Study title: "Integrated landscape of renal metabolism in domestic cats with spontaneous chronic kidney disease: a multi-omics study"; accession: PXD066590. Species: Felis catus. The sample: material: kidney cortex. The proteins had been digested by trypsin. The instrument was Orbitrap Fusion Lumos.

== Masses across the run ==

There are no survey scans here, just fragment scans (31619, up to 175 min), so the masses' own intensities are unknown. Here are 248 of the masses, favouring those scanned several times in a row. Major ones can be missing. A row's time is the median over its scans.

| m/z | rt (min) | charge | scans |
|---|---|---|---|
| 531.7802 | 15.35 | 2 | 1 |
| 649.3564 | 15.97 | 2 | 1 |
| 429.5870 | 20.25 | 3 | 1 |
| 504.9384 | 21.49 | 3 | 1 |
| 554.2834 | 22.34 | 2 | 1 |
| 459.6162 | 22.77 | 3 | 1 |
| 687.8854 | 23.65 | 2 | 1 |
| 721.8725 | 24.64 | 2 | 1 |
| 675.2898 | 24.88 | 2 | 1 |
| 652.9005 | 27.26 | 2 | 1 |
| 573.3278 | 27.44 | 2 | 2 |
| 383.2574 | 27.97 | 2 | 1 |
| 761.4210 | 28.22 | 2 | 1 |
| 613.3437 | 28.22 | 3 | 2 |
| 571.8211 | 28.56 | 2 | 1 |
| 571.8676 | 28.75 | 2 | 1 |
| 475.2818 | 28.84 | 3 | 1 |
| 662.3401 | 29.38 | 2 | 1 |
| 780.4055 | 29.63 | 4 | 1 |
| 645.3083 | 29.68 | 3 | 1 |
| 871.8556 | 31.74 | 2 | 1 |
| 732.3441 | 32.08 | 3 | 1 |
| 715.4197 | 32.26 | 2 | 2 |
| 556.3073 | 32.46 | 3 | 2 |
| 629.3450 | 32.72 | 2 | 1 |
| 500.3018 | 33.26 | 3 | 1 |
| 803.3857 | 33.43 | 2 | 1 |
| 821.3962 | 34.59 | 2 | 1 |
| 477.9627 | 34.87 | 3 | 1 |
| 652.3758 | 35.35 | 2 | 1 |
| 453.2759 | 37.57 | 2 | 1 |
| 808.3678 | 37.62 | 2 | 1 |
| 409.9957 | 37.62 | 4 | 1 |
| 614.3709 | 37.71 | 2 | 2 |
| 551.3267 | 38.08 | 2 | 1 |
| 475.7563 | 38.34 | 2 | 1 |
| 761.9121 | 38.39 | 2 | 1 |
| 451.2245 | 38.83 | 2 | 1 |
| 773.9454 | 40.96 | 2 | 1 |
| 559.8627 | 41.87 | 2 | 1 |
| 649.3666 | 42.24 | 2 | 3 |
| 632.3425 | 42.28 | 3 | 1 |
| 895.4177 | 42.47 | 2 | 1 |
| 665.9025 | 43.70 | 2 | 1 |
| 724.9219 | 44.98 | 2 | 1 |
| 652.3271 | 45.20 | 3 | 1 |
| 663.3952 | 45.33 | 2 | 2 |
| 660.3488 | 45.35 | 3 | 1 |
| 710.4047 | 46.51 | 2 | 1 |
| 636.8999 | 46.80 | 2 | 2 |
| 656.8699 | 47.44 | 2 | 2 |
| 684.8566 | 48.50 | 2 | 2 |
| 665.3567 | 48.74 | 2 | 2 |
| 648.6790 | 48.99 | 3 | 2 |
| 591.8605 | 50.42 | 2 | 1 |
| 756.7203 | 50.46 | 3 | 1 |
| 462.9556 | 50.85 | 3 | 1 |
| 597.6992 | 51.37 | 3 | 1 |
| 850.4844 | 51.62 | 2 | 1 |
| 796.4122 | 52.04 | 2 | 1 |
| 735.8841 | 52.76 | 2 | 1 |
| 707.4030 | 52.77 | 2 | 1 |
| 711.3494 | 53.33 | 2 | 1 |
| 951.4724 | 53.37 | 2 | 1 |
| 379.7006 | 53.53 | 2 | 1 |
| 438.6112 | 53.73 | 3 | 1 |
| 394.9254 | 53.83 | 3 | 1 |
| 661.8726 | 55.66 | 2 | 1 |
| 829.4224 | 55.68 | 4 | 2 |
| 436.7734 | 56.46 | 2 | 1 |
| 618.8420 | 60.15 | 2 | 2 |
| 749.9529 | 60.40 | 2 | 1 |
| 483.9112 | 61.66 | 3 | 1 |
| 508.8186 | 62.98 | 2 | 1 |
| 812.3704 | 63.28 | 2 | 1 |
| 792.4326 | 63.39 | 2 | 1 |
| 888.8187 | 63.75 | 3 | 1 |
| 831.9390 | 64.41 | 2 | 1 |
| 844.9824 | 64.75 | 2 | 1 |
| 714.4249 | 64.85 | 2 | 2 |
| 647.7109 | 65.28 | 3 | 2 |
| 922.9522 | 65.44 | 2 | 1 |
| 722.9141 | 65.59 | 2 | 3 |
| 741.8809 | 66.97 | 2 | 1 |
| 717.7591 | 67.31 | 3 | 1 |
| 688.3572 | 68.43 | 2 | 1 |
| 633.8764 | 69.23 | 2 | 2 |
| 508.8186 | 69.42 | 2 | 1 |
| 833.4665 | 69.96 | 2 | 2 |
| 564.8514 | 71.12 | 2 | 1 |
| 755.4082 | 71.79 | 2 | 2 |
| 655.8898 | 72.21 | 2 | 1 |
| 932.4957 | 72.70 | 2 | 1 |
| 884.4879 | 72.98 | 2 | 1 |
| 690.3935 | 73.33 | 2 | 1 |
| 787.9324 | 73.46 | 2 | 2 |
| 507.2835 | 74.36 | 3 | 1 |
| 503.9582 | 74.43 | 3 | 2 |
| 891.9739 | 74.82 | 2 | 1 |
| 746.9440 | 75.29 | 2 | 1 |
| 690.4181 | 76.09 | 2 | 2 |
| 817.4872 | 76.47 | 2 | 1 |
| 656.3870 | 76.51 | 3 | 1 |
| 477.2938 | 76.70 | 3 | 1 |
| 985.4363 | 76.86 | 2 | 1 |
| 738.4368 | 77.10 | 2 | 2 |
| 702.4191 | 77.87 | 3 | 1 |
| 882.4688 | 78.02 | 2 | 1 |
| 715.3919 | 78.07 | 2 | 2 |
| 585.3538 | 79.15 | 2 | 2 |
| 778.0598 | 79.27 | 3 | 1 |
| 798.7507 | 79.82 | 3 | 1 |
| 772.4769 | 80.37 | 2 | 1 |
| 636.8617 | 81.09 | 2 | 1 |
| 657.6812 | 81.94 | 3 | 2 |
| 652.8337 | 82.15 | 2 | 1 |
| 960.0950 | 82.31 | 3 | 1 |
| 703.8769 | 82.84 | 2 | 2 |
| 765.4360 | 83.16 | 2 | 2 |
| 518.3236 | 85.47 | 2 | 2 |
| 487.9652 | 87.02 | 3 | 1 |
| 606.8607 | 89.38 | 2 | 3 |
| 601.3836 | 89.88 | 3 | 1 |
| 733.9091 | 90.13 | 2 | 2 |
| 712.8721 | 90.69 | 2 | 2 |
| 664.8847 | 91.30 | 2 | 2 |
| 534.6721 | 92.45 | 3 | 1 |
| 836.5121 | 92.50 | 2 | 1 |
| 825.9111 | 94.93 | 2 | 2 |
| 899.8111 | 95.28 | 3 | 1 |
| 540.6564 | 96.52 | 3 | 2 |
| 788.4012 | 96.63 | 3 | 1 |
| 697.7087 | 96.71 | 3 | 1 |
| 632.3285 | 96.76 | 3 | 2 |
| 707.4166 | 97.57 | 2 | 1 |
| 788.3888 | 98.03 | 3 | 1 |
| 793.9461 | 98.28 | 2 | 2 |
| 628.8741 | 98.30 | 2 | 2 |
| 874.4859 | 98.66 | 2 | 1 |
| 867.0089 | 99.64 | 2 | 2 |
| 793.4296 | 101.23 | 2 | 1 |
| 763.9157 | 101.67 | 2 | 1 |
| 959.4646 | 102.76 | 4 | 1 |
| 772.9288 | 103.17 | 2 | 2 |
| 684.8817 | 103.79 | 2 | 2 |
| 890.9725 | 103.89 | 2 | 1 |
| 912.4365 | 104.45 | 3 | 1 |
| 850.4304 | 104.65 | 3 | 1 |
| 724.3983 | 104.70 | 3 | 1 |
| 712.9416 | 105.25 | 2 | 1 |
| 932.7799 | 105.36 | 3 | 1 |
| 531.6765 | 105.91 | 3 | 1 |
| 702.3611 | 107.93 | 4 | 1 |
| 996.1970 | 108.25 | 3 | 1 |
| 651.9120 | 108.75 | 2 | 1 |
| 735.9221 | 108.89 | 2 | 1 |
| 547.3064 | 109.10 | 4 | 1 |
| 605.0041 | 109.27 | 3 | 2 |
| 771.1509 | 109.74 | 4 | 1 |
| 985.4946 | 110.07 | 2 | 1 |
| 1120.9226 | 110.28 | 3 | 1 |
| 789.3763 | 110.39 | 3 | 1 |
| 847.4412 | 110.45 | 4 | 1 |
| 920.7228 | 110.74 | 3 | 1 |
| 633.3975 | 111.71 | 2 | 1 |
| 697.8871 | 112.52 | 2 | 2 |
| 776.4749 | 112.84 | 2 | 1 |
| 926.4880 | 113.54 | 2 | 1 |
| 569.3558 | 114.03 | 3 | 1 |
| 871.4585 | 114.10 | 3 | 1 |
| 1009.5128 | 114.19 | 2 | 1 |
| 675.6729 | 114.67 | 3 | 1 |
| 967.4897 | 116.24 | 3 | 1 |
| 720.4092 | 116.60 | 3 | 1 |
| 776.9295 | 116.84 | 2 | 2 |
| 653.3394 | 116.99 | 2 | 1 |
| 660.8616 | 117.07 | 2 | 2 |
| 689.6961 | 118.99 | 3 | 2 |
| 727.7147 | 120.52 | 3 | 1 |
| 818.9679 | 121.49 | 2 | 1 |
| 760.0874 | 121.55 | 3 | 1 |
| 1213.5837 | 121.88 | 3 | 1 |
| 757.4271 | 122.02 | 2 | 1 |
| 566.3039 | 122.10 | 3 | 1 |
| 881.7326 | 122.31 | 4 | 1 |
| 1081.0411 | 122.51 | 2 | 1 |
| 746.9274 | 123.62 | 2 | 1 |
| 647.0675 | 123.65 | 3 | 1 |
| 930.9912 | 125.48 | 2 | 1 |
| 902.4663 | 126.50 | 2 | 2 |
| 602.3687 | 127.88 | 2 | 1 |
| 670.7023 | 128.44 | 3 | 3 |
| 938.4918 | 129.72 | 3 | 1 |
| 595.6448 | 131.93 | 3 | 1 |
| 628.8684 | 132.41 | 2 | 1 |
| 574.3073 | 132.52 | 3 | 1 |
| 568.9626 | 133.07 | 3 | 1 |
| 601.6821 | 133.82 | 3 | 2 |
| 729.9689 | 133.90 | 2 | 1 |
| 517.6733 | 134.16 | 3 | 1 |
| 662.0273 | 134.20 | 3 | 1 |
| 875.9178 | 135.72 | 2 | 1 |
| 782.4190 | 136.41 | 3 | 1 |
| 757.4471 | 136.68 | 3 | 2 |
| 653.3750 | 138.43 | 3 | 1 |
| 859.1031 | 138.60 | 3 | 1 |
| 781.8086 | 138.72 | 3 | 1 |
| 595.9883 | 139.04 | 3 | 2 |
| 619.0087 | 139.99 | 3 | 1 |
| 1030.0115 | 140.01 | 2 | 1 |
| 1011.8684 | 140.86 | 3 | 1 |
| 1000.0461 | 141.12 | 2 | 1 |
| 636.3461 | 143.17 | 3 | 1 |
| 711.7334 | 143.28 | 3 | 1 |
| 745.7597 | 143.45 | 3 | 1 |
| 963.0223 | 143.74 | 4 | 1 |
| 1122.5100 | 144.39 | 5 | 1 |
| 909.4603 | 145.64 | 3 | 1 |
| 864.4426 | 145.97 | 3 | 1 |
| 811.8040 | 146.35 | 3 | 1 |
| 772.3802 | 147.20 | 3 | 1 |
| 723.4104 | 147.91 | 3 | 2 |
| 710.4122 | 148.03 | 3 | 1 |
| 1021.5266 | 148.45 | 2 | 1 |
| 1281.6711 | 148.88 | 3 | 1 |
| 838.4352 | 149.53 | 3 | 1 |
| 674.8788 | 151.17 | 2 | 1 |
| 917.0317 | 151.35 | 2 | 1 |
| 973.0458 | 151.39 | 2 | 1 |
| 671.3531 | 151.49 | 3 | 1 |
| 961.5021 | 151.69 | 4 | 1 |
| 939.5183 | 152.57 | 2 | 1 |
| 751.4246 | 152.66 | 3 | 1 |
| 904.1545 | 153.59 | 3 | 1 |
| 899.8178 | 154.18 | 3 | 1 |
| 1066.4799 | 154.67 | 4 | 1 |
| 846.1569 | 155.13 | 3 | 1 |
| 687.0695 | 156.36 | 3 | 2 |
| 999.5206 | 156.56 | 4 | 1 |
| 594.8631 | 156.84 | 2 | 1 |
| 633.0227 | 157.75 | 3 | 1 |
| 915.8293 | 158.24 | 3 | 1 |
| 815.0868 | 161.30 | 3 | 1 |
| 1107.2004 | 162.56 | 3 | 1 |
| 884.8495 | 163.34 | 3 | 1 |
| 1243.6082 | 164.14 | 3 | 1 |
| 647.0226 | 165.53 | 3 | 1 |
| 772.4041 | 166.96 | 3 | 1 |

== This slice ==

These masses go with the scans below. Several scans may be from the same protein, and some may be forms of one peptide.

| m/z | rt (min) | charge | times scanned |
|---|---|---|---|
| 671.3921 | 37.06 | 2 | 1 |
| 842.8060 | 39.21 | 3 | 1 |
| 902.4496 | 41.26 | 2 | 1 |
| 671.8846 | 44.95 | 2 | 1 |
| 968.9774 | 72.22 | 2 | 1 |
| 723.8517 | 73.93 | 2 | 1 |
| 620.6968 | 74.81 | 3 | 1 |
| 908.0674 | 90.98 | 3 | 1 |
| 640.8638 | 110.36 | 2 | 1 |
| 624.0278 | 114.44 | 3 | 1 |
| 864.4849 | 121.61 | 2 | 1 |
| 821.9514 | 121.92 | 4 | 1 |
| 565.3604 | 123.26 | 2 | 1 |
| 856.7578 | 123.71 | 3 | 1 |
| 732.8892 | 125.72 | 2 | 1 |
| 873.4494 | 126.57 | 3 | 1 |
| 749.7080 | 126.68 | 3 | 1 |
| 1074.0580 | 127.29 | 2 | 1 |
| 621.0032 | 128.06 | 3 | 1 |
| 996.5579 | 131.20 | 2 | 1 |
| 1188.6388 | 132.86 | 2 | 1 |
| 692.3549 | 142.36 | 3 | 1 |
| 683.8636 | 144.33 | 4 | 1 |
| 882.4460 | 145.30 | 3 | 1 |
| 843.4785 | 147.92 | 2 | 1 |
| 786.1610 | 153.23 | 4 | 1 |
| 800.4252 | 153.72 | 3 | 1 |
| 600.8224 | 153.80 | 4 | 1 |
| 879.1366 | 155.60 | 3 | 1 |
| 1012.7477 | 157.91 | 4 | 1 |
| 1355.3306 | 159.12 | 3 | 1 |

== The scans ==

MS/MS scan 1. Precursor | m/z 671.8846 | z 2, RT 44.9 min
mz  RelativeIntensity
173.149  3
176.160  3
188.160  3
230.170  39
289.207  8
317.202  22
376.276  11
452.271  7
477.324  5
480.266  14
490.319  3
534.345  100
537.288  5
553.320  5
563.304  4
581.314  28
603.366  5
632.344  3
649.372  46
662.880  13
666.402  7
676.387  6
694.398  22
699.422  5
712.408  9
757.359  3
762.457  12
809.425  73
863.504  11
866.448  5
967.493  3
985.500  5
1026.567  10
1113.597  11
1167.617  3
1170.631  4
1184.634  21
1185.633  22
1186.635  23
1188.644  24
Best hit: (tmt)-SYTLN(deam)GTK(tmt)
Estimated confidence: near certain
Other contenders: none close
Explained peaks: intact tag at 230.17 | a1 at 289.21 | b1 at 317.20 | y1 at 376.28 | a2 at 452.27 | y2 at 477.32 | b2 at 480.27 | y3 at 534.35 | a3 at 553.32 | b3-H2O at 563.30 | b3 at 581.31 | y4-NH3 at 632.34 | y4 at 649.37 | p-H2O²⁺ at 662.88 | a4 at 666.40 | b4-H2O at 676.39 | b4 at 694.40 | y5 at 762.46 | b5 at 809.43 | y6 at 863.50 | b6 at 866.45 | b7 at 967.49 | y7 at 1026.57

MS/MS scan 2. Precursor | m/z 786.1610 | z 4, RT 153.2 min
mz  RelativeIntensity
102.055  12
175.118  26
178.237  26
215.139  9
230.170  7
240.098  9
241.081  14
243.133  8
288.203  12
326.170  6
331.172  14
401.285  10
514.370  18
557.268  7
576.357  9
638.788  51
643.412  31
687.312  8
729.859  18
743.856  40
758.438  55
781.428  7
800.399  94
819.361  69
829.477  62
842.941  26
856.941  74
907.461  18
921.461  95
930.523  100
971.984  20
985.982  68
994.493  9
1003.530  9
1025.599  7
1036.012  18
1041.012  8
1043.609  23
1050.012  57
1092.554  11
Best hit: SSRPEFDWRDPLLLEEQLTADEILIR
Estimated confidence: near certain
Other contenders: none close
Explained peaks: imm. E at 102.06 | y1 at 175.12 | LT internal at 215.14 | LE internal at 243.13 | y2 at 288.20 | DPL internal at 326.17 | b3 at 331.17 | y3 at 401.29 | y4 at 514.37 | b5 at 557.27 | b10²⁺ at 638.79 | y5 at 643.41 | b11²⁺ at 687.31 | b12²⁺ at 743.86 | y6 at 758.44 | b13²⁺ at 800.40 | b7 at 819.36 | y7 at 829.48 | b14²⁺ at 856.94 | b15²⁺ at 921.46 | y8 at 930.52 | b16²⁺ at 985.98 | y9-H2O at 1025.60 | b17-H2O²⁺ at 1041.01 | y9 at 1043.61 | b17²⁺ at 1050.01

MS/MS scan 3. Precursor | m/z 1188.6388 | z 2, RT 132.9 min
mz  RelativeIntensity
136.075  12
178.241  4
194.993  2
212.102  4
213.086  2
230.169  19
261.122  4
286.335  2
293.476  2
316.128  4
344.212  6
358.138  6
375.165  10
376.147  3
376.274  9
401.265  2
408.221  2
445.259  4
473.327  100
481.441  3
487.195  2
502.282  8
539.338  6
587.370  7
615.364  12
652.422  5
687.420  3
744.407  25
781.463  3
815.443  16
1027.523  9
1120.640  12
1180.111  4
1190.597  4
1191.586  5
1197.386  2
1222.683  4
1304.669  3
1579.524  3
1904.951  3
Best hit: (tmt)-NTGIEAPDYLATVDVDPK(tmt)
Estimated confidence: near certain
Other contenders: none close
Explained peaks: imm. Y at 136.08 | PD internal at 213.09 | intact tag at 230.17 | b1 at 344.21 | PDY internal at 376.15 | y1 at 376.27 | b2 at 445.26 | y2 at 473.33 | b3 at 502.28 | a4 at 587.37 | b4 at 615.36 | y4 at 687.42 | b5 at 744.41 | b6 at 815.44 | b8 at 1027.52 | p-NH3²⁺ at 1180.11

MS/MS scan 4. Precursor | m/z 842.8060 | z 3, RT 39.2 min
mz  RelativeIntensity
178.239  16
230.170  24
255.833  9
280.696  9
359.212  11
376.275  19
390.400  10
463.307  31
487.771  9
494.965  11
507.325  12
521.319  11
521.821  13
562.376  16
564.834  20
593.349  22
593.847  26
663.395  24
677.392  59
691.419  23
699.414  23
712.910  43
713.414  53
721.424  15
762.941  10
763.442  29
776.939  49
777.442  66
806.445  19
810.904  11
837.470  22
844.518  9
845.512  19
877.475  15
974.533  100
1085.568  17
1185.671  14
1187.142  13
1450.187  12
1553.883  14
Best hit: (tmt)-EEK(tmt)PVSGPAAQPADEVSK(tmt)
Estimated confidence: near certain
Other contenders: none close
Explained peaks: intact tag at 230.17 | b1 at 359.21 | y1 at 376.28 | y2 at 463.31 | y7²⁺ at 487.77 | b5²⁺ at 521.32 | b5²⁺ iso1 at 521.82 | y3 at 562.38 | b6²⁺ at 564.83 | b7²⁺ at 593.35 | b7²⁺ iso1 at 593.85 | b9²⁺ at 677.39 | y4 at 691.42 | b10²⁺ at 712.91 | b10²⁺ iso1 at 713.41 | b11²⁺ at 776.94 | b11²⁺ iso1 at 777.44 | y5 at 806.45 | b3 at 845.51 | y6 at 877.48 | y7 at 974.53 | y8-NH3 at 1085.57

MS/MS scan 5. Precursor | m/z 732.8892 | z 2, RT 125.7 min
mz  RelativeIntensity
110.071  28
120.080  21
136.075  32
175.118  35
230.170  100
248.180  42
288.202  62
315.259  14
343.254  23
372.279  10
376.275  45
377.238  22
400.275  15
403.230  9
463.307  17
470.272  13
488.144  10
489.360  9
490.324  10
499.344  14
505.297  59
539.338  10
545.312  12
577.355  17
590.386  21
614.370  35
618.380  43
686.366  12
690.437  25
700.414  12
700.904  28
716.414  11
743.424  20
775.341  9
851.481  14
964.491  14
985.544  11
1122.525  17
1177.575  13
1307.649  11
Best hit: (tmt)-IFSIPC(cam)DDIR
Estimated confidence: near certain
Other contenders: none close
Explained peaks: imm. F at 120.08 | y1 at 175.12 | intact tag at 230.17 | y2 at 288.20 | a1 at 315.26 | b1 at 343.25 | y3 at 403.23 | PC(cam)DD internal at 488.14 | b2 at 490.32 | b3 at 577.36 | b4 at 690.44 | y6 at 775.34 | y9 at 1122.53 | b8 at 1177.58

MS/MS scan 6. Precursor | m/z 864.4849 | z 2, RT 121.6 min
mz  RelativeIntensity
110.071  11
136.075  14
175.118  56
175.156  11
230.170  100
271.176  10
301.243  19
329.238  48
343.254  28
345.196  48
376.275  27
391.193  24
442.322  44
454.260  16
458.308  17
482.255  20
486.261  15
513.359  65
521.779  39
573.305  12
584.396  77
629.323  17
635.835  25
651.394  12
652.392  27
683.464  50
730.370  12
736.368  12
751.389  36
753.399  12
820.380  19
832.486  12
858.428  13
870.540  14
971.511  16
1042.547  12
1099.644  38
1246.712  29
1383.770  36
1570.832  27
Best hit: (tmt)-DHFTQLAVEAVLR
Estimated confidence: near certain
Other contenders: none close
Explained peaks: imm. H at 110.07 | y1 at 175.12 | intact tag at 230.17 | y2-NH3 at 271.18 | b1 at 345.20 | a2 at 454.26 | y4 at 458.31 | b2 at 482.26 | b6²⁺ at 486.26 | b7²⁺ at 521.78 | b3 at 629.32 | b9²⁺ at 635.84 | b4 at 730.37 | b5 at 858.43 | y8 at 870.54 | b6 at 971.51 | b7 at 1042.55 | y10 at 1099.64 | y11 at 1246.71 | y12 at 1383.77

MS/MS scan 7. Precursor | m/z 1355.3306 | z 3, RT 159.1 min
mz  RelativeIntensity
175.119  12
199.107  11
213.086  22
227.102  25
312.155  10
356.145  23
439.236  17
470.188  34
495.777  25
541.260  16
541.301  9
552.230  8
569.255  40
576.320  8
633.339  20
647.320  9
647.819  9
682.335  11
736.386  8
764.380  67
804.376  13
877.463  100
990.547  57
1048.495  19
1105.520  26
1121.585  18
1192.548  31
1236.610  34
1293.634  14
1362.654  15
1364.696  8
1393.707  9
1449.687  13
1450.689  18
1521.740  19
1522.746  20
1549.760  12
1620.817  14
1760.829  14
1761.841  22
Best hit: (tmt)-ASSTGMIVM(ox)DGVEVPEENVLPDVSGLSGPFGC(cam)LNNAR
Estimated confidence: very likely
Other contenders: none close
Explained peaks: y1 at 175.12 | PDV internal at 312.16 | PEE internal at 356.15 | PEEN internal at 470.19 | PEENV internal at 569.26 | b4 at 576.32 | b5 at 633.34 | PEENVL internal at 682.34 | a6 at 736.39 | b6 at 764.38 | y7 at 804.38 | b7 at 877.46 | y9 at 1048.50 | y10 at 1105.52 | y11 at 1192.55 | y13 at 1362.65 | y14 at 1449.69 | y14 iso1 at 1450.69 | y17 at 1760.83 | y17 iso1 at 1761.84

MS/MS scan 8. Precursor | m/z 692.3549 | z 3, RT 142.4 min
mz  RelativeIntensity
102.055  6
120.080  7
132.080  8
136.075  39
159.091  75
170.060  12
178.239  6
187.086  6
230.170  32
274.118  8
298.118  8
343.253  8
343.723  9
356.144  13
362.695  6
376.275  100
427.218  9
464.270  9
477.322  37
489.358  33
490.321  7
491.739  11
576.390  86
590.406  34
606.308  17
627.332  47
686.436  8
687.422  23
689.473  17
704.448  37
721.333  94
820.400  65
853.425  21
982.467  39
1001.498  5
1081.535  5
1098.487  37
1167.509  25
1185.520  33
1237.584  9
Best hit: (tmt)-NFDDVYDSWQSIK(tmt)
Estimated confidence: near certain
Other contenders: none close
Explained peaks: imm. F at 120.08 | imm. Y at 136.08 | imm. W at 159.09 | intact tag at 230.17 | SW internal at 274.12 | y4-H2O²⁺ at 343.72 | y1 at 376.28 | y2 at 489.36 | y3 at 576.39 | b3 at 606.31 | y4-H2O at 686.44 | y4-NH3 at 687.42 | y4 at 704.45 | b4 at 721.33 | b5 at 820.40 | b7 at 1098.49 | b8-H2O at 1167.51 | b8 at 1185.52
Probable second peptide in the scan: (tmt)-SFYPEEVSSMVLTK(tmt), 3+, precursor 692.38. Ions: b2 at 464.27 | y2 at 477.32 | y3 at 590.41 | b3 at 627.33 | y4 at 689.47 | b5 at 853.43 | b6 at 982.47 | b7 at 1081.54

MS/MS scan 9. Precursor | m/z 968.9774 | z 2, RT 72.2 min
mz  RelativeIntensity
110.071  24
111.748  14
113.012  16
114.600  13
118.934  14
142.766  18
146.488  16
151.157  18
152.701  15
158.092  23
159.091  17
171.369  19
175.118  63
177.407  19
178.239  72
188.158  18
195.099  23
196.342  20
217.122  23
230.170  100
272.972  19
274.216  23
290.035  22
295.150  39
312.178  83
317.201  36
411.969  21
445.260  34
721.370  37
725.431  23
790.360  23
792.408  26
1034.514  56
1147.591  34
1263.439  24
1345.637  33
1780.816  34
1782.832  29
Best hit: (tmt)-SQFEAQNIWYEHR
Estimated confidence: near certain
Other contenders: none close
Explained peaks: imm. H at 110.07 | y1-NH3 at 158.09 | imm. W at 159.09 | y1 at 175.12 | intact tag at 230.17 | y2-NH3 at 295.15 | y2 at 312.18 | b1 at 317.20 | b2 at 445.26 | b4 at 721.37 | y5 at 790.36 | b5 at 792.41 | b7 at 1034.51 | b8 at 1147.59 | y10 at 1345.64

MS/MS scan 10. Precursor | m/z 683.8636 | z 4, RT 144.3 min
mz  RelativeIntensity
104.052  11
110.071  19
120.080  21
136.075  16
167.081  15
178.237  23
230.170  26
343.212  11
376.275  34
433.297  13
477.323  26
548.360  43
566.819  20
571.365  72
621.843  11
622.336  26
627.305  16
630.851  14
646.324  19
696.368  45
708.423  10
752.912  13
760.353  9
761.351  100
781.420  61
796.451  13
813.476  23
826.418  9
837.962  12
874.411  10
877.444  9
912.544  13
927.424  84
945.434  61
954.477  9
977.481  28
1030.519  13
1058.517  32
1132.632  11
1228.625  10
Best hit: (tmt)-TEGEDPSLLGLMQGYVQHATK(tmt)
Estimated confidence: near certain
Other contenders: none close
Explained peaks: imm. M at 104.05 | imm. H at 110.07 | imm. Y at 136.08 | intact tag at 230.17 | y4²⁺ at 343.21 | y1 at 376.28 | y2 at 477.32 | y3 at 548.36 | y8²⁺ at 566.82 | y9-H2O²⁺ at 621.84 | y9-NH3²⁺ at 622.34 | y9²⁺ at 630.85 | b4 at 646.32 | y10²⁺ at 696.37 | y11²⁺ at 752.91 | b5 at 761.35 | y12²⁺ at 781.42 | y5-NH3 at 796.45 | y5 at 813.48 | y13²⁺ at 837.96 | y6 at 912.54 | b7-H2O at 927.42 | b7 at 945.43 | a8 at 1030.52 | b8 at 1058.52 | y8 at 1132.63 | b10 at 1228.63

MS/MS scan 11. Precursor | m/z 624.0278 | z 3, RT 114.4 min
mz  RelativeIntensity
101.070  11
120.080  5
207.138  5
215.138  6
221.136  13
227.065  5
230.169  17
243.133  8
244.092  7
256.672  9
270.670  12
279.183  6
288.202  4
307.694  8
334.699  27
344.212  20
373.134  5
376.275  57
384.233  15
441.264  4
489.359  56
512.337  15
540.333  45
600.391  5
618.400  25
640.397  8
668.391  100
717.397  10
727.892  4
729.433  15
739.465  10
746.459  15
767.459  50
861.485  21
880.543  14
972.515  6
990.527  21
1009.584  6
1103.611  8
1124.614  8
Best hit: (tmt)-GGPVQVLEDQELK(tmt)
Estimated confidence: near certain
Other contenders: none close
Explained peaks: imm. Q at 101.07 | LE-CO internal at 215.14 | intact tag at 230.17 | LE internal at 243.13 | DQ internal at 244.09 | b2 at 344.21 | EDQ internal at 373.13 | y1 at 376.28 | b3 at 441.26 | y2 at 489.36 | a4 at 512.34 | b4 at 540.33 | y3-H2O at 600.39 | y3 at 618.40 | a5 at 640.40 | b5 at 668.39 | y4-NH3 at 729.43 | a6 at 739.47 | y4 at 746.46 | b6 at 767.46 | y5 at 861.49 | b7 at 880.54 | y6-H2O at 972.52 | y6 at 990.53 | b8 at 1009.58 | y7 at 1103.61 | b9 at 1124.61

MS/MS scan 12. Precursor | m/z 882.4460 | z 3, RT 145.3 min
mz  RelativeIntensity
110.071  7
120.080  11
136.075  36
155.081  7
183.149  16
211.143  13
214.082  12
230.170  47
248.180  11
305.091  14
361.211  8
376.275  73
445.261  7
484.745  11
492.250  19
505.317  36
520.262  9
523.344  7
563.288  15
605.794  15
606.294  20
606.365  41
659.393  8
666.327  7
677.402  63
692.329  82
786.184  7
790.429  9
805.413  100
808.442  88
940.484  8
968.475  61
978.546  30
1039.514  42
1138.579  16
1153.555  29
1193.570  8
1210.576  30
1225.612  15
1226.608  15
Best hit: (tmt)-MMAEIYANGPISC(cam)GIMATEK(tmt)
Estimated confidence: near certain
Other contenders: none close
Explained peaks: imm. Y at 136.08 | GP internal at 155.08 | PI-CO internal at 183.15 | PI internal at 211.14 | intact tag at 230.17 | SC(cam)G internal at 305.09 | b1 at 361.21 | y1 at 376.28 | b2 at 492.25 | y2 at 505.32 | b3 at 563.29 | y3 at 606.37 | y4-H2O at 659.39 | y4 at 677.40 | b4 at 692.33 | y5-H2O at 790.43 | b5 at 805.41 | y5 at 808.44 | a6 at 940.48 | b6 at 968.48 | y7 at 978.55 | b7 at 1039.51 | y8 at 1138.58 | b8 at 1153.56 | b9 at 1210.58 | y9 at 1225.61 | y9 iso1 at 1226.61

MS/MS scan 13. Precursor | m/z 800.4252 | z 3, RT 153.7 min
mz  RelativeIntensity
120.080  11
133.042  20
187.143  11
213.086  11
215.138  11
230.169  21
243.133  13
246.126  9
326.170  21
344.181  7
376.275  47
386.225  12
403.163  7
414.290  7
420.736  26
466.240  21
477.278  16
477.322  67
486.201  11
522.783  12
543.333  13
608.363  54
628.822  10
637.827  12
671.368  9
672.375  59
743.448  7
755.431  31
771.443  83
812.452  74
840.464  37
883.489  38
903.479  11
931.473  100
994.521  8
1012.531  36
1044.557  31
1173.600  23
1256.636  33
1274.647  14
Best hit: (tmt)-ALEEVC(cam)IETIEAGFMTK(tmt)
Estimated confidence: near certain
Other contenders: none close
Explained peaks: imm. F at 120.08 | imm. C(cam) at 133.04 | TI-CO internal at 187.14 | TI internal at 215.14 | intact tag at 230.17 | LE internal at 243.13 | IET-H2O internal at 326.17 | IET internal at 344.18 | y1 at 376.28 | C(cam)IE internal at 403.16 | b2 at 414.29 | y2 at 477.32 | b3 at 543.33 | y3 at 608.36 | b4 at 672.38 | a5 at 743.45 | y4 at 755.43 | b5 at 771.44 | y5 at 812.45 | y6 at 883.49 | a6 at 903.48 | b6 at 931.47 | y7-H2O at 994.52 | y7 at 1012.53 | b7 at 1044.56 | b8 at 1173.60 | b9-H2O at 1256.64 | b9 at 1274.65

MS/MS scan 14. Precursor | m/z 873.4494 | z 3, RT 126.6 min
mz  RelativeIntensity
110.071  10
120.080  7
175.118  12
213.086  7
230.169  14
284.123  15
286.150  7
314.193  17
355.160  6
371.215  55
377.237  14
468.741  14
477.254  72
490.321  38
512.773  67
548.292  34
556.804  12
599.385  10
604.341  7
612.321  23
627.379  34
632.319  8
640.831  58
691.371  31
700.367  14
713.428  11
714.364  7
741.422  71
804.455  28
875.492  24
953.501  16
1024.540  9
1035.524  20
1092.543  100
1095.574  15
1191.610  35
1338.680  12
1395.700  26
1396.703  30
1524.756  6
Best hit: (tmt)-FLHNPDAAQGFVGC(cam)ALSSTIQR
Estimated confidence: near certain
Other contenders: none close
Explained peaks: imm. H at 110.07 | imm. F at 120.08 | y1 at 175.12 | PD internal at 213.09 | intact tag at 230.17 | PDA internal at 284.12 | y2-NH3 at 286.15 | b3²⁺ at 314.19 | PDAA internal at 355.16 | b4²⁺ at 371.22 | b1 at 377.24 | b6-NH3²⁺ at 468.74 | b6²⁺ at 477.25 | b2 at 490.32 | b7²⁺ at 512.77 | b8²⁺ at 548.29 | a3 at 599.39 | y5 at 604.34 | b9²⁺ at 612.32 | b3 at 627.38 | b10-NH3²⁺ at 632.32 | b10²⁺ at 640.83 | y6 at 691.37 | a4 at 713.43 | b11²⁺ at 714.36 | b4 at 741.42 | y7 at 804.46 | y8 at 875.49 | b6 at 953.50 | b7 at 1024.54 | y9 at 1035.52 | y10 at 1092.54 | b8 at 1095.57 | y11 at 1191.61 | y12 at 1338.68 | y13 at 1395.70 | y13 iso1 at 1396.70

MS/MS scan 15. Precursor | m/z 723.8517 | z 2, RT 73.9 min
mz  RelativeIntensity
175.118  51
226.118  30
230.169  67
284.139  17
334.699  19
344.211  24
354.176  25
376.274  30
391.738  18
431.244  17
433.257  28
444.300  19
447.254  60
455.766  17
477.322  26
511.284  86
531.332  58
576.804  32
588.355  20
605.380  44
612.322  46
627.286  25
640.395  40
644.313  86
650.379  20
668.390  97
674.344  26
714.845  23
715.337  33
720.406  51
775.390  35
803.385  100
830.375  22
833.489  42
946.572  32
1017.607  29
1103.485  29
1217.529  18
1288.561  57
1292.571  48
Best hit: (tmt)-NSWGEPWGER
Estimated confidence: near certain
Other contenders: none close
Explained peaks: y1 at 175.12 | intact tag at 230.17 | b1 at 344.21 | b2 at 431.24 | y5-NH3 at 627.29 | y5 at 644.31 | b4 at 674.34 | p-H2O²⁺ at 714.85 | p-NH3²⁺ at 715.34 | a5 at 775.39 | b5 at 803.39 | y7 at 830.38 | y9 at 1103.49

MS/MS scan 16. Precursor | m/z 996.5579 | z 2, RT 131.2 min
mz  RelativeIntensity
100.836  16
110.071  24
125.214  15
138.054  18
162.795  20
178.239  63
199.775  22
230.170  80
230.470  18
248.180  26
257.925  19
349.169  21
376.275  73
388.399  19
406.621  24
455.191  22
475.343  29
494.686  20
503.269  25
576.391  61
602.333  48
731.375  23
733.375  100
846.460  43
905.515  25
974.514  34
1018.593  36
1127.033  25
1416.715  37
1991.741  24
Best hit: (tmt)-EGSVMLQIDVDTVK(tmt)
Estimated confidence: near certain
Other contenders: none close
Explained peaks: intact tag at 230.17 | y1 at 376.28 | y2 at 475.34 | b3 at 503.27 | y3 at 576.39 | b4 at 602.33 | b5 at 733.38 | b6 at 846.46 | y6 at 905.52 | b7 at 974.51 | y7 at 1018.59 | b11 at 1416.72

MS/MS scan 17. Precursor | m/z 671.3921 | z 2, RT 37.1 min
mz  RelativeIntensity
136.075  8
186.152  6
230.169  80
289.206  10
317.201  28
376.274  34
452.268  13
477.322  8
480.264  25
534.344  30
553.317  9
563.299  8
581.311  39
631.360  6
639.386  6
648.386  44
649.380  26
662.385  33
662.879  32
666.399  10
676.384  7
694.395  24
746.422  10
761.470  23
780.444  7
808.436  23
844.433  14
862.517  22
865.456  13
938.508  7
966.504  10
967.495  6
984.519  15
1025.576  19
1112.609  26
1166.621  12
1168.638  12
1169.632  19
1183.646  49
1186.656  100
Relative to scan 1, this peptide measures about 0.98 Da lighter. The peaks in common include that scan's b1, b2, b3, b4, y1, y2 and y3. Shifted by that mass: that scan's b5 to 808.44, b6 to 865.46, b7 to 966.50, y4 to 648.39, y5 to 761.47.
Best hit: (tmt)-SYTLNGTK(tmt)
Estimated confidence: near certain
Other contenders: none close
Explained peaks: imm. Y at 136.08 | intact tag at 230.17 | a1 at 289.21 | b1 at 317.20 | y1 at 376.27 | a2 at 452.27 | y2 at 477.32 | b2 at 480.26 | y3 at 534.34 | a3 at 553.32 | b3-H2O at 563.30 | b3 at 581.31 | y4-NH3 at 631.36 | y4 at 648.39 | p-H2O²⁺ at 662.39 | p-NH3²⁺ at 662.88 | a4 at 666.40 | b4-H2O at 676.38 | b4 at 694.40 | y5 at 761.47 | a5 at 780.44 | b5 at 808.44 | y6 at 862.52 | b6 at 865.46 | a7 at 938.51 | b7 at 966.50 | y7 at 1025.58

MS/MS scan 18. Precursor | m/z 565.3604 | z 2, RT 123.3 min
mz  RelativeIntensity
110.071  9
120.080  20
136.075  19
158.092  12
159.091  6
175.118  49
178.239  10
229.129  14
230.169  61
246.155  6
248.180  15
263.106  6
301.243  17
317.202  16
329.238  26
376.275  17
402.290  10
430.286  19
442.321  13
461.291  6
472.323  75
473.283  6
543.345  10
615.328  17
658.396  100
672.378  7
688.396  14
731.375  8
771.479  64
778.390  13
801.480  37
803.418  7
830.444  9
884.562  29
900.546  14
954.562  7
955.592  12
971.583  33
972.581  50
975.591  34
Best hit: (tmt)-VITDLLAR
Estimated confidence: near certain
Other contenders: none close
Explained peaks: y1-NH3 at 158.09 | y1 at 175.12 | y2-NH3 at 229.13 | intact tag at 230.17 | y2 at 246.16 | a1 at 301.24 | b1 at 329.24 | b2 at 442.32 | y4 at 472.32 | b4 at 658.40 | y6 at 688.40 | b5 at 771.48 | y7 at 801.48 | b6 at 884.56 | b7 at 955.59

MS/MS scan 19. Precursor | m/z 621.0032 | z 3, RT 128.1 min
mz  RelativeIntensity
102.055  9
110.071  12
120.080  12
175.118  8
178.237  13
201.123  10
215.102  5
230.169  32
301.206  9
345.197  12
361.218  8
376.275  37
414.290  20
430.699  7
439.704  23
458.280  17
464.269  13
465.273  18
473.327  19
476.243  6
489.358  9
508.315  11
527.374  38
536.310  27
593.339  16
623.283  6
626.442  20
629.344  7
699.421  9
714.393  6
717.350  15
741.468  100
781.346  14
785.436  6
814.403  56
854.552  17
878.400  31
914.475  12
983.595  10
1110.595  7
Best hit: (tmt)-AILVDLEPGTM(ox)DSVR
Estimated confidence: near certain
Other contenders: none close
Explained peaks: imm. E at 102.06 | y1 at 175.12 | VD internal at 215.10 | intact tag at 230.17 | b1 at 301.21 | y3 at 361.22 | b2 at 414.29 | y8-H2O²⁺ at 430.70 | y8²⁺ at 439.70 | y4 at 476.24 | b3 at 527.37 | y5 at 623.28 | b4 at 626.44 | y7-CH4SO at 717.35 | b5 at 741.47 | y7 at 781.35 | y8-CH4SO at 814.40 | b6 at 854.55 | y8 at 878.40 | b7 at 983.60

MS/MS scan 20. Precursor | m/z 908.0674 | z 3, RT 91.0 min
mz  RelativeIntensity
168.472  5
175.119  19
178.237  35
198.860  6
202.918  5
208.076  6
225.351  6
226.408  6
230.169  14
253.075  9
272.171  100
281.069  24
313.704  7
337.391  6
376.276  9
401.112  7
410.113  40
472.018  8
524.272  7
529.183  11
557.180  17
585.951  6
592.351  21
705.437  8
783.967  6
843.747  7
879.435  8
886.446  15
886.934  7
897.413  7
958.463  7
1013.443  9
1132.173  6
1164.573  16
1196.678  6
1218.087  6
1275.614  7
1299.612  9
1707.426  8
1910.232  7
Best hit: (tmt)-FM(ox)C(cam)NVDC(cam)QEEPDSC(cam)ISEK(tmt)
Estimated confidence: very likely
Other contenders: none close
Explained peaks: intact tag at 230.17 | y1 at 376.28 | b2 at 524.27 | y3 at 592.35 | y4 at 705.44 | b5 at 897.41 | y8 at 1164.57 | y9-H2O at 1275.61

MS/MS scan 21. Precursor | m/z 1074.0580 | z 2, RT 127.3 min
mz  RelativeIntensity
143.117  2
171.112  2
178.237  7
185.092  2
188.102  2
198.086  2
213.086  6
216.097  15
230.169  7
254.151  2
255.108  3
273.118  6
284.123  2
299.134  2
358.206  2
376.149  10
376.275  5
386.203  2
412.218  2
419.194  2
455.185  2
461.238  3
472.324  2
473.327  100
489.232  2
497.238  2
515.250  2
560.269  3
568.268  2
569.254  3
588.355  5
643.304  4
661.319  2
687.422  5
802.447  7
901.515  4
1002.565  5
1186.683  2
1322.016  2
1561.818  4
Compared with scan 3, the neutral mass is about 229.16 Da lighter. Recurring here: scan 3's y1, y2 and y4. Moved by the same mass: scan 3's b2 to 216.10, b3 to 273.12, b4 to 386.20.
Best hit: NTGIEAPDYLATVDVDPK(tmt)
Estimated confidence: near certain
Other contenders: none close
Explained peaks: GI-CO internal at 143.12 | GI internal at 171.11 | PD-CO internal at 185.09 | a2 at 188.10 | b2-H2O at 198.09 | PD internal at 213.09 | b2 at 216.10 | intact tag at 230.17 | b3-H2O at 255.11 | b3 at 273.12 | APD internal at 284.12 | a4 at 358.21 | PDY internal at 376.15 | y1 at 376.28 | b4 at 386.20 | y2 at 473.33 | PDYL internal at 489.23 | b5-H2O at 497.24 | PDYLA internal at 560.27 | b6-H2O at 568.27 | b6-NH3 at 569.25 | y3 at 588.36 | PDYLAT internal at 661.32 | y4 at 687.42 | y5 at 802.45 | y6 at 901.52 | y7 at 1002.57 | y9 at 1186.68 | y12 at 1561.82

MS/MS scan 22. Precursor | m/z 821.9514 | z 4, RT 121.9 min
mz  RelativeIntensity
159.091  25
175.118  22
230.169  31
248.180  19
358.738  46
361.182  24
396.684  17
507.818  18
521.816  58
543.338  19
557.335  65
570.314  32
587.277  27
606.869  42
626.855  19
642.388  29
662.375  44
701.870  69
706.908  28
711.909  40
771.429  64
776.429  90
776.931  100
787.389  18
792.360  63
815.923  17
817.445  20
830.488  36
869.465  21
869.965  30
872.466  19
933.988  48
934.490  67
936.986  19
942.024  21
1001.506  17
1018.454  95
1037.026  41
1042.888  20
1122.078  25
Best hit: (tmt)-K(tmt)EPTQAVAEEILDK(tmt)EESLPEGER
Estimated confidence: near certain
Other contenders: none close
Explained peaks: y1 at 175.12 | intact tag at 230.17 | b2²⁺ at 358.74 | y3 at 361.18 | b5²⁺ at 521.82 | b6²⁺ at 557.34 | y5 at 587.28 | b7²⁺ at 606.87 | b8²⁺ at 642.39 | y10²⁺ at 701.87 | b9²⁺ at 706.91 | b10²⁺ at 771.43 | y7 at 787.39 | y12²⁺ at 815.92 | p-H2O⁴⁺ at 817.45 | y13²⁺ at 872.47 | y14²⁺ at 936.99 | b13²⁺ at 942.02 | y15²⁺ at 1001.51 | y16²⁺ at 1037.03 | y18²⁺ at 1122.08

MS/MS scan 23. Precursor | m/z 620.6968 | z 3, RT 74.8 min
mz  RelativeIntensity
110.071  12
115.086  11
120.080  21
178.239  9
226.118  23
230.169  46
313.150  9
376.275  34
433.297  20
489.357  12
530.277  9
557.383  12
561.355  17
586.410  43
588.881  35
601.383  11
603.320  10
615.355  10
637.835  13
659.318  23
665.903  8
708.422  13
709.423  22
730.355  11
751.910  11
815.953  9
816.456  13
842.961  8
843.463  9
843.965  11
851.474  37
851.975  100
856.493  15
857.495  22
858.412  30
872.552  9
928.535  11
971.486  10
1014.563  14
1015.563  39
Best hit: (tmt)-GNEEAQIFRPLK(tmt)
Estimated confidence: near certain
Other contenders: none close
Explained peaks: imm. F at 120.08 | intact tag at 230.17 | y1 at 376.28 | y2 at 489.36 | b3 at 530.28 | y3 at 586.41 | y8²⁺ at 601.38 | b9²⁺ at 637.84 | b4 at 659.32 | y9²⁺ at 665.90 | b5 at 730.36 | b6 at 858.41 | y5-NH3 at 872.55

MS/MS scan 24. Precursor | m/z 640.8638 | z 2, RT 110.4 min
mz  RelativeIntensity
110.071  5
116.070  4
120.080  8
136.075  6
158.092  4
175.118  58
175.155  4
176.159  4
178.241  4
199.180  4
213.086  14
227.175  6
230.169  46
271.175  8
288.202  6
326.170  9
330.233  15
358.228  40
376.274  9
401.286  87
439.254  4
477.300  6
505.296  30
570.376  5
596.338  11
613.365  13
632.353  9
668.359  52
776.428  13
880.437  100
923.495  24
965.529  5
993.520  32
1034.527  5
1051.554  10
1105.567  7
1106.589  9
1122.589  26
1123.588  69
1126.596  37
Best hit: (tmt)-QFYPDLIR
Estimated confidence: near certain
Other contenders: none close
Explained peaks: imm. F at 120.08 | imm. Y at 136.08 | y1-NH3 at 158.09 | y1 at 175.12 | LI-CO internal at 199.18 | PD internal at 213.09 | LI internal at 227.18 | intact tag at 230.17 | y2-NH3 at 271.18 | y2 at 288.20 | PDL internal at 326.17 | a1 at 330.23 | b1 at 358.23 | y3 at 401.29 | PDLI internal at 439.25 | a2 at 477.30 | b2 at 505.30 | y5-NH3 at 596.34 | y5 at 613.37 | p-NH3²⁺ at 632.35 | b3 at 668.36 | y6 at 776.43 | b5 at 880.44 | y7 at 923.50 | a6 at 965.53 | b6 at 993.52

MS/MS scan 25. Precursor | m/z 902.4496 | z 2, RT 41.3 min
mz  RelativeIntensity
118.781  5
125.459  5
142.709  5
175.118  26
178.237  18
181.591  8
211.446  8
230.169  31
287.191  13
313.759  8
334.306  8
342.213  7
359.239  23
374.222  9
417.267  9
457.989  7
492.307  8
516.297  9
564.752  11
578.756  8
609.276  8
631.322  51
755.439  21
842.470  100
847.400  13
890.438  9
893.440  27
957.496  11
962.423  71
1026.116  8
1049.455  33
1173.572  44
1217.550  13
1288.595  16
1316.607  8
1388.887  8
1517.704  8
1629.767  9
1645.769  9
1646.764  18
Best hit: (tmt)-GSAADSEDSPAVEAIR
Estimated confidence: near certain
Other contenders: none close
Explained peaks: y1 at 175.12 | intact tag at 230.17 | b1 at 287.19 | y3-NH3 at 342.21 | y3 at 359.24 | b2 at 374.22 | a3 at 417.27 | b4 at 516.30 | b5 at 631.32 | y7 at 755.44 | y8 at 842.47 | b7 at 847.40 | p-H2O²⁺ at 893.44 | y9 at 957.50 | b8 at 962.42 | b9 at 1049.46 | y11 at 1173.57 | b11 at 1217.55 | y12 at 1288.60 | b12 at 1316.61 | y15 at 1517.70 | b15 at 1629.77

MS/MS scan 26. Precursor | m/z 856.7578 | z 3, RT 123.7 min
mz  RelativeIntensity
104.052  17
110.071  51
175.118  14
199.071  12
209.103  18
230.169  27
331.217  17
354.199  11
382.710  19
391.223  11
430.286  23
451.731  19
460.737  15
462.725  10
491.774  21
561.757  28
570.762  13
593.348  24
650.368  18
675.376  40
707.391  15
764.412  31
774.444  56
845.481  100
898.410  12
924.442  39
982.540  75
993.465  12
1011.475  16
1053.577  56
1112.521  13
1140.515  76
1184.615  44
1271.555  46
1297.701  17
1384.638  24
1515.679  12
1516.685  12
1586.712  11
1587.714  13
Best hit: (tmt)-TVYGGGC(cam)SEMLMAHAVTQLASR
Estimated confidence: near certain
Other contenders: none close
Explained peaks: imm. M at 104.05 | imm. H at 110.07 | y1 at 175.12 | AH internal at 209.10 | intact tag at 230.17 | b1 at 331.22 | b2 at 430.29 | y9²⁺ at 491.77 | b3 at 593.35 | b4 at 650.37 | y6 at 675.38 | b5 at 707.39 | b6 at 764.41 | y7 at 774.44 | y8 at 845.48 | b7 at 924.44 | y9 at 982.54 | b8-H2O at 993.47 | b8 at 1011.48 | y10 at 1053.58 | a9 at 1112.52 | b9 at 1140.52 | y11 at 1184.62 | b10 at 1271.56 | y12 at 1297.70 | b11 at 1384.64 | b12 at 1515.68 | b12 iso1 at 1516.69 | b13 at 1586.71 | b13 iso1 at 1587.71

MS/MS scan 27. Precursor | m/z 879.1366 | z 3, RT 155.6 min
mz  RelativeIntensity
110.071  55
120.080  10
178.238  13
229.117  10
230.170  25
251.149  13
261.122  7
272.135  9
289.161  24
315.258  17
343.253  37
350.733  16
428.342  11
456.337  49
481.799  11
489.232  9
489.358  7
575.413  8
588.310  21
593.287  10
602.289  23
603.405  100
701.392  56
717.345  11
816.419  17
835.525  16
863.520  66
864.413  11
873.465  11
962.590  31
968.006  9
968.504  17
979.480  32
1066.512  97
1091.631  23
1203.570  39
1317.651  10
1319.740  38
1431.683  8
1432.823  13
Best hit: (tmt)-LIFPYVELDLHSYDLGIENR
Estimated confidence: near certain
Other contenders: none close
Explained peaks: imm. H at 110.07 | imm. F at 120.08 | VE internal at 229.12 | intact tag at 230.17 | LH internal at 251.15 | PY internal at 261.12 | y2-NH3 at 272.14 | y2 at 289.16 | a1 at 315.26 | b1 at 343.25 | a2 at 428.34 | b2 at 456.34 | PYVE internal at 489.23 | a3 at 575.41 | y5 at 588.31 | y10-H2O²⁺ at 593.29 | y10²⁺ at 602.29 | b3 at 603.41 | y6 at 701.39 | PYVELD internal at 717.35 | y7 at 816.42 | a5 at 835.53 | b5 at 863.52 | p-NH3³⁺ at 873.47 | b6 at 962.59 | b14²⁺ at 968.01 | b14²⁺ iso1 at 968.50 | y8 at 979.48 | y9 at 1066.51 | b7 at 1091.63 | y10 at 1203.57 | b9 at 1319.74 | y12 at 1431.68 | b10 at 1432.82

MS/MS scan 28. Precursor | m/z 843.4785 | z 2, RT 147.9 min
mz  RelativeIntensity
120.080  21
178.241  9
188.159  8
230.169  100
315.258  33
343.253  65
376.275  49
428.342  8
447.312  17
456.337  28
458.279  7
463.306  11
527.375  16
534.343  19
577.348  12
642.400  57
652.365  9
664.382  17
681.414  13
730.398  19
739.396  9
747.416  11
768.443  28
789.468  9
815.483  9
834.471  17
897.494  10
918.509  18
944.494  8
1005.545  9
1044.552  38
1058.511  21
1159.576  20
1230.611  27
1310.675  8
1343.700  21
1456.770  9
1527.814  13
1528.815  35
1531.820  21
Best hit: (tmt)-LLADFESFSAK(tmt)
Estimated confidence: near certain
Other contenders: none close
Explained peaks: imm. F at 120.08 | intact tag at 230.17 | a1 at 315.26 | b1 at 343.25 | y1 at 376.28 | a2 at 428.34 | y2 at 447.31 | b2 at 456.34 | b3 at 527.38 | y3 at 534.34 | b4 at 642.40 | y4-NH3 at 664.38 | y4 at 681.41 | y5 at 768.44 | b5 at 789.47 | p-H2O²⁺ at 834.47 | b6 at 918.51 | b7 at 1005.55 | y7 at 1044.55 | y8 at 1159.58 | y9 at 1230.61 | b10 at 1310.68 | y10 at 1343.70
Probable second peptide in the scan: (tmt)-FFQSFGDLSSADAIM(ox)SNSK(tmt), 3+, precursor 842.76. Ions: y2 at 463.31 | y3 at 577.35 | b3 at 652.37 | b4 at 739.40 | b7 at 1058.51

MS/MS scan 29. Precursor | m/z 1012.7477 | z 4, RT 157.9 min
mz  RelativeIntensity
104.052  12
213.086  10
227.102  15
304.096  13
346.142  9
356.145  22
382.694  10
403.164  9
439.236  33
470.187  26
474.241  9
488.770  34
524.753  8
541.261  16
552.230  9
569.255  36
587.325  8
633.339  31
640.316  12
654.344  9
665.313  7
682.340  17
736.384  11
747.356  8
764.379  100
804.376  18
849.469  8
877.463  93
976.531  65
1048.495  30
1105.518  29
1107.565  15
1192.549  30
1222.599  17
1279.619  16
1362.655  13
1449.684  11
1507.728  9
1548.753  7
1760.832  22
Against scan 7, this peptide measures about 16.01 Da lighter. Shared peaks include that scan's b7, y7, y9, y10, y11, y13, y14 and y17.
Best hit: (tmt)-ASSTGMIVMDGVEVPEENVLPDVSGLSGPFGC(cam)LNNAR
Estimated confidence: near certain
Other contenders: none close
Explained peaks: imm. M at 104.05 | PD internal at 213.09 | PE internal at 227.10 | MDG internal at 304.10 | VMD internal at 346.14 | PEE internal at 356.15 | VMDG internal at 403.16 | PEEN internal at 470.19 | y4 at 474.24 | y9²⁺ at 524.75 | PEENV internal at 569.26 | y5 at 587.33 | b5 at 633.34 | PEENVL internal at 682.34 | a6 at 736.38 | y6 at 747.36 | b6 at 764.38 | y7 at 804.38 | a7 at 849.47 | b7 at 877.46 | b8 at 976.53 | y9 at 1048.50 | y10 at 1105.52 | b9 at 1107.57 | y11 at 1192.55 | b10 at 1222.60 | b11 at 1279.62 | y13 at 1362.66 | y14 at 1449.68 | b13 at 1507.73 | y15 at 1548.75 | y17 at 1760.83

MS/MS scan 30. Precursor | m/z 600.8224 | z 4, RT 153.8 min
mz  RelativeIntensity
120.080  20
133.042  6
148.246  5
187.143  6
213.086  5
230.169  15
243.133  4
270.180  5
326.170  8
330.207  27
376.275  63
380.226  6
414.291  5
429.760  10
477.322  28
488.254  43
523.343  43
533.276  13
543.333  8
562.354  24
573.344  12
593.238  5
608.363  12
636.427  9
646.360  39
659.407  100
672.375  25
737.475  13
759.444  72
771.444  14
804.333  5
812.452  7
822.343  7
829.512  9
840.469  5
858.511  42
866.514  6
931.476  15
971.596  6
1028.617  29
Best hit: (tmt)-ALEEVC(cam)IETIEAGFMTK(tmt) at M+1
Estimated confidence: near certain
Other contenders: none close
Explained peaks: imm. F at 120.08 | imm. C(cam) at 133.04 | intact tag at 230.17 | y1 at 376.28 | b2 at 414.29 | y2 at 477.32 | b3 at 543.33 | y3 at 608.36 | b4 at 672.38 | b5 at 771.44 | y5 at 812.45 | b6 at 931.48

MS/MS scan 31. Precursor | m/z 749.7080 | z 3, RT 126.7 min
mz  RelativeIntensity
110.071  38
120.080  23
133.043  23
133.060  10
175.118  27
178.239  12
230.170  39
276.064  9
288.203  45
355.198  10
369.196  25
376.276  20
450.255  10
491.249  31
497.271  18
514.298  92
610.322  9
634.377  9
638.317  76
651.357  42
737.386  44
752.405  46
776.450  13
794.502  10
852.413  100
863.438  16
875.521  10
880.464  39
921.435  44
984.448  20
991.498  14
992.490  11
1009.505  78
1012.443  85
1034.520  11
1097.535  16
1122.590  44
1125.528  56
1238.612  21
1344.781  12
Best hit: (tmt)-TC(cam)FVDC(cam)LIEQTHPEIR
Estimated confidence: near certain
Other contenders: none close
Explained peaks: imm. H at 110.07 | imm. F at 120.08 | imm. C(cam) at 133.04 | y1 at 175.12 | intact tag at 230.17 | DC(cam) internal at 276.06 | y2 at 288.20 | b2 at 491.25 | y4-NH3 at 497.27 | y4 at 514.30 | a3 at 610.32 | b3 at 638.32 | y5 at 651.36 | b4 at 737.39 | y6 at 752.41 | b5 at 852.41 | y7-NH3 at 863.44 | y7 at 880.46 | a6 at 984.45 | y8-H2O at 991.50 | y8 at 1009.51 | b6 at 1012.44 | a7 at 1097.54 | y9 at 1122.59 | b7 at 1125.53 | b8 at 1238.61

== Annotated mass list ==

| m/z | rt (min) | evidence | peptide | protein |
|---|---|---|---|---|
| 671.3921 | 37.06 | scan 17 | (tmt)-SYTLNGTK(tmt) | GCDH |
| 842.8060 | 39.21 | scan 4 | (tmt)-EEK(tmt)PVSGPAAQPADEVSK(tmt) | EPB41L2 |
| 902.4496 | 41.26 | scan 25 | (tmt)-GSAADSEDSPAVEAIR | ALAD |
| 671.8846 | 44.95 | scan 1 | (tmt)-SYTLN(deam)GTK(tmt) | GCDH |
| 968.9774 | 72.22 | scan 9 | (tmt)-SQFEAQNIWYEHR | IDH1 |
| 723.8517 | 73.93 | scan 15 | (tmt)-NSWGEPWGER | CTSZ |
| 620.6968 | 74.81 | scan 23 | (tmt)-GNEEAQIFRPLK(tmt) | EFTUD2 |
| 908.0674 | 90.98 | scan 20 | (tmt)-FM(ox)C(cam)NVDC(cam)QEEPDSC(cam)ISEK(tmt) | GLA |
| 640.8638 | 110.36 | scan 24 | (tmt)-QFYPDLIR | SELENBP1 |
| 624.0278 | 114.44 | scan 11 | (tmt)-GGPVQVLEDQELK(tmt) | SELENBP1 |
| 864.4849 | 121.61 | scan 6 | (tmt)-DHFTQLAVEAVLR | CCT2 |
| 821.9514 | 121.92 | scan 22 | (tmt)-K(tmt)EPTQAVAEEILDK(tmt)EESLPEGER | EPB41L2 |
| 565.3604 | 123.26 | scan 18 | (tmt)-VITDLLAR | SCRN2 |
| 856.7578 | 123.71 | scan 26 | (tmt)-TVYGGGC(cam)SEMLMAHAVTQLASR | CCT2 |
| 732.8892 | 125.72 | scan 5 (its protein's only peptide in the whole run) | (tmt)-IFSIPC(cam)DDIR | SGPP1 (rests on one peptide) |
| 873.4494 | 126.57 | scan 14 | (tmt)-FLHNPDAAQGFVGC(cam)ALSSTIQR | SELENBP1 |
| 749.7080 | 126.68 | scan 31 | (tmt)-TC(cam)FVDC(cam)LIEQTHPEIR | EFTUD2 |
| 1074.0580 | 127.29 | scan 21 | NTGIEAPDYLATVDVDPK(tmt) | SELENBP1 |
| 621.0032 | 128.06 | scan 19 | (tmt)-AILVDLEPGTM(ox)DSVR | TUBB |
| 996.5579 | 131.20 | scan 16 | (tmt)-EGSVMLQIDVDTVK(tmt) | SELENBP1 |
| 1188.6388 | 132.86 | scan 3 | (tmt)-NTGIEAPDYLATVDVDPK(tmt) | SELENBP1 |
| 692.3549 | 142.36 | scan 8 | (tmt)-NFDDVYDSWQSIK(tmt) | GLA |
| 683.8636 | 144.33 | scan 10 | (tmt)-TEGEDPSLLGLMQGYVQHATK(tmt) | APOC3 |
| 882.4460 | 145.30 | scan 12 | (tmt)-MMAEIYANGPISC(cam)GIMATEK(tmt) | CTSZ |
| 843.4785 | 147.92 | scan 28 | (tmt)-LLADFESFSAK(tmt) | DECR2 |
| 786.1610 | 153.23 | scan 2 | SSRPEFDWRDPLLLEEQLTADEILIR | GCDH |
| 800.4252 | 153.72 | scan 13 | (tmt)-ALEEVC(cam)IETIEAGFMTK(tmt) | IDH1 |
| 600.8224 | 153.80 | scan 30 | (tmt)-ALEEVC(cam)IETIEAGFMTK(tmt) at M+1 | IDH1 |
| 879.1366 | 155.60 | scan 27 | (tmt)-LIFPYVELDLHSYDLGIENR | IDH1 |
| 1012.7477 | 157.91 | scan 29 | (tmt)-ASSTGMIVMDGVEVPEENVLPDVSGLSGPFGC(cam)LNNAR | GCDH |
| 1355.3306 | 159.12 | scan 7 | (tmt)-ASSTGMIVM(ox)DGVEVPEENVLPDVSGLSGPFGC(cam)LNNAR | GCDH |

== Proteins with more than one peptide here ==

- Scans 1, 2, 7, 17 and 29: 3 peptides of Glutaryl-CoA dehydrogenase, mitochondrial (GCDH, A0ABI8ART4). These scans cover residues 43-68, 203-210 and 258-294 of its 438 residues.
- Scans 3, 11, 14, 16, 21 and 24: 5 peptides of Methanethiol oxidase (SELENBP1, A0ABI7Z859). These scans cover residues 44-61, 264-285, 367-379 and 421-442 of its 481 residues.
- Scans 4 and 22: 2 peptides of FERM domain-containing protein (EPB41L2, A0ABI7X4X9). These scans cover residues 102-124 and 147-164 of its 1049 residues.
- Scans 6 and 26: 2 peptides of T-complex protein 1 subunit beta (CCT2, A0ABI7WXP9). These scans cover residues 177-189 and 406-427 of its 535 residues.
- Scans 8 and 20: 2 peptides of Alpha-galactosidase (GLA, A0ABI7Y955). These scans cover residues 55-72 and 233-245 of its 425 residues.
- Scans 9, 13, 27 and 30: 3 peptides of Isocitrate dehydrogenase [NADP] (IDH1, A0ABI7YFB6). These scans cover residues 30-49, 248-260 and 369-385 of its 425 residues.
- Scans 12 and 15: 2 peptides of cathepsin X (CTSZ, A0ABI7WAH0). These scans cover residues 257-276 and 316-325 of its 358 residues.
- Scans 23 and 31: 2 peptides of 116 kDa U5 small nuclear ribonucleoprotein component (EFTUD2, A0ABI7WSW4). These scans cover residues 152-167 and 579-590 of its 981 residues.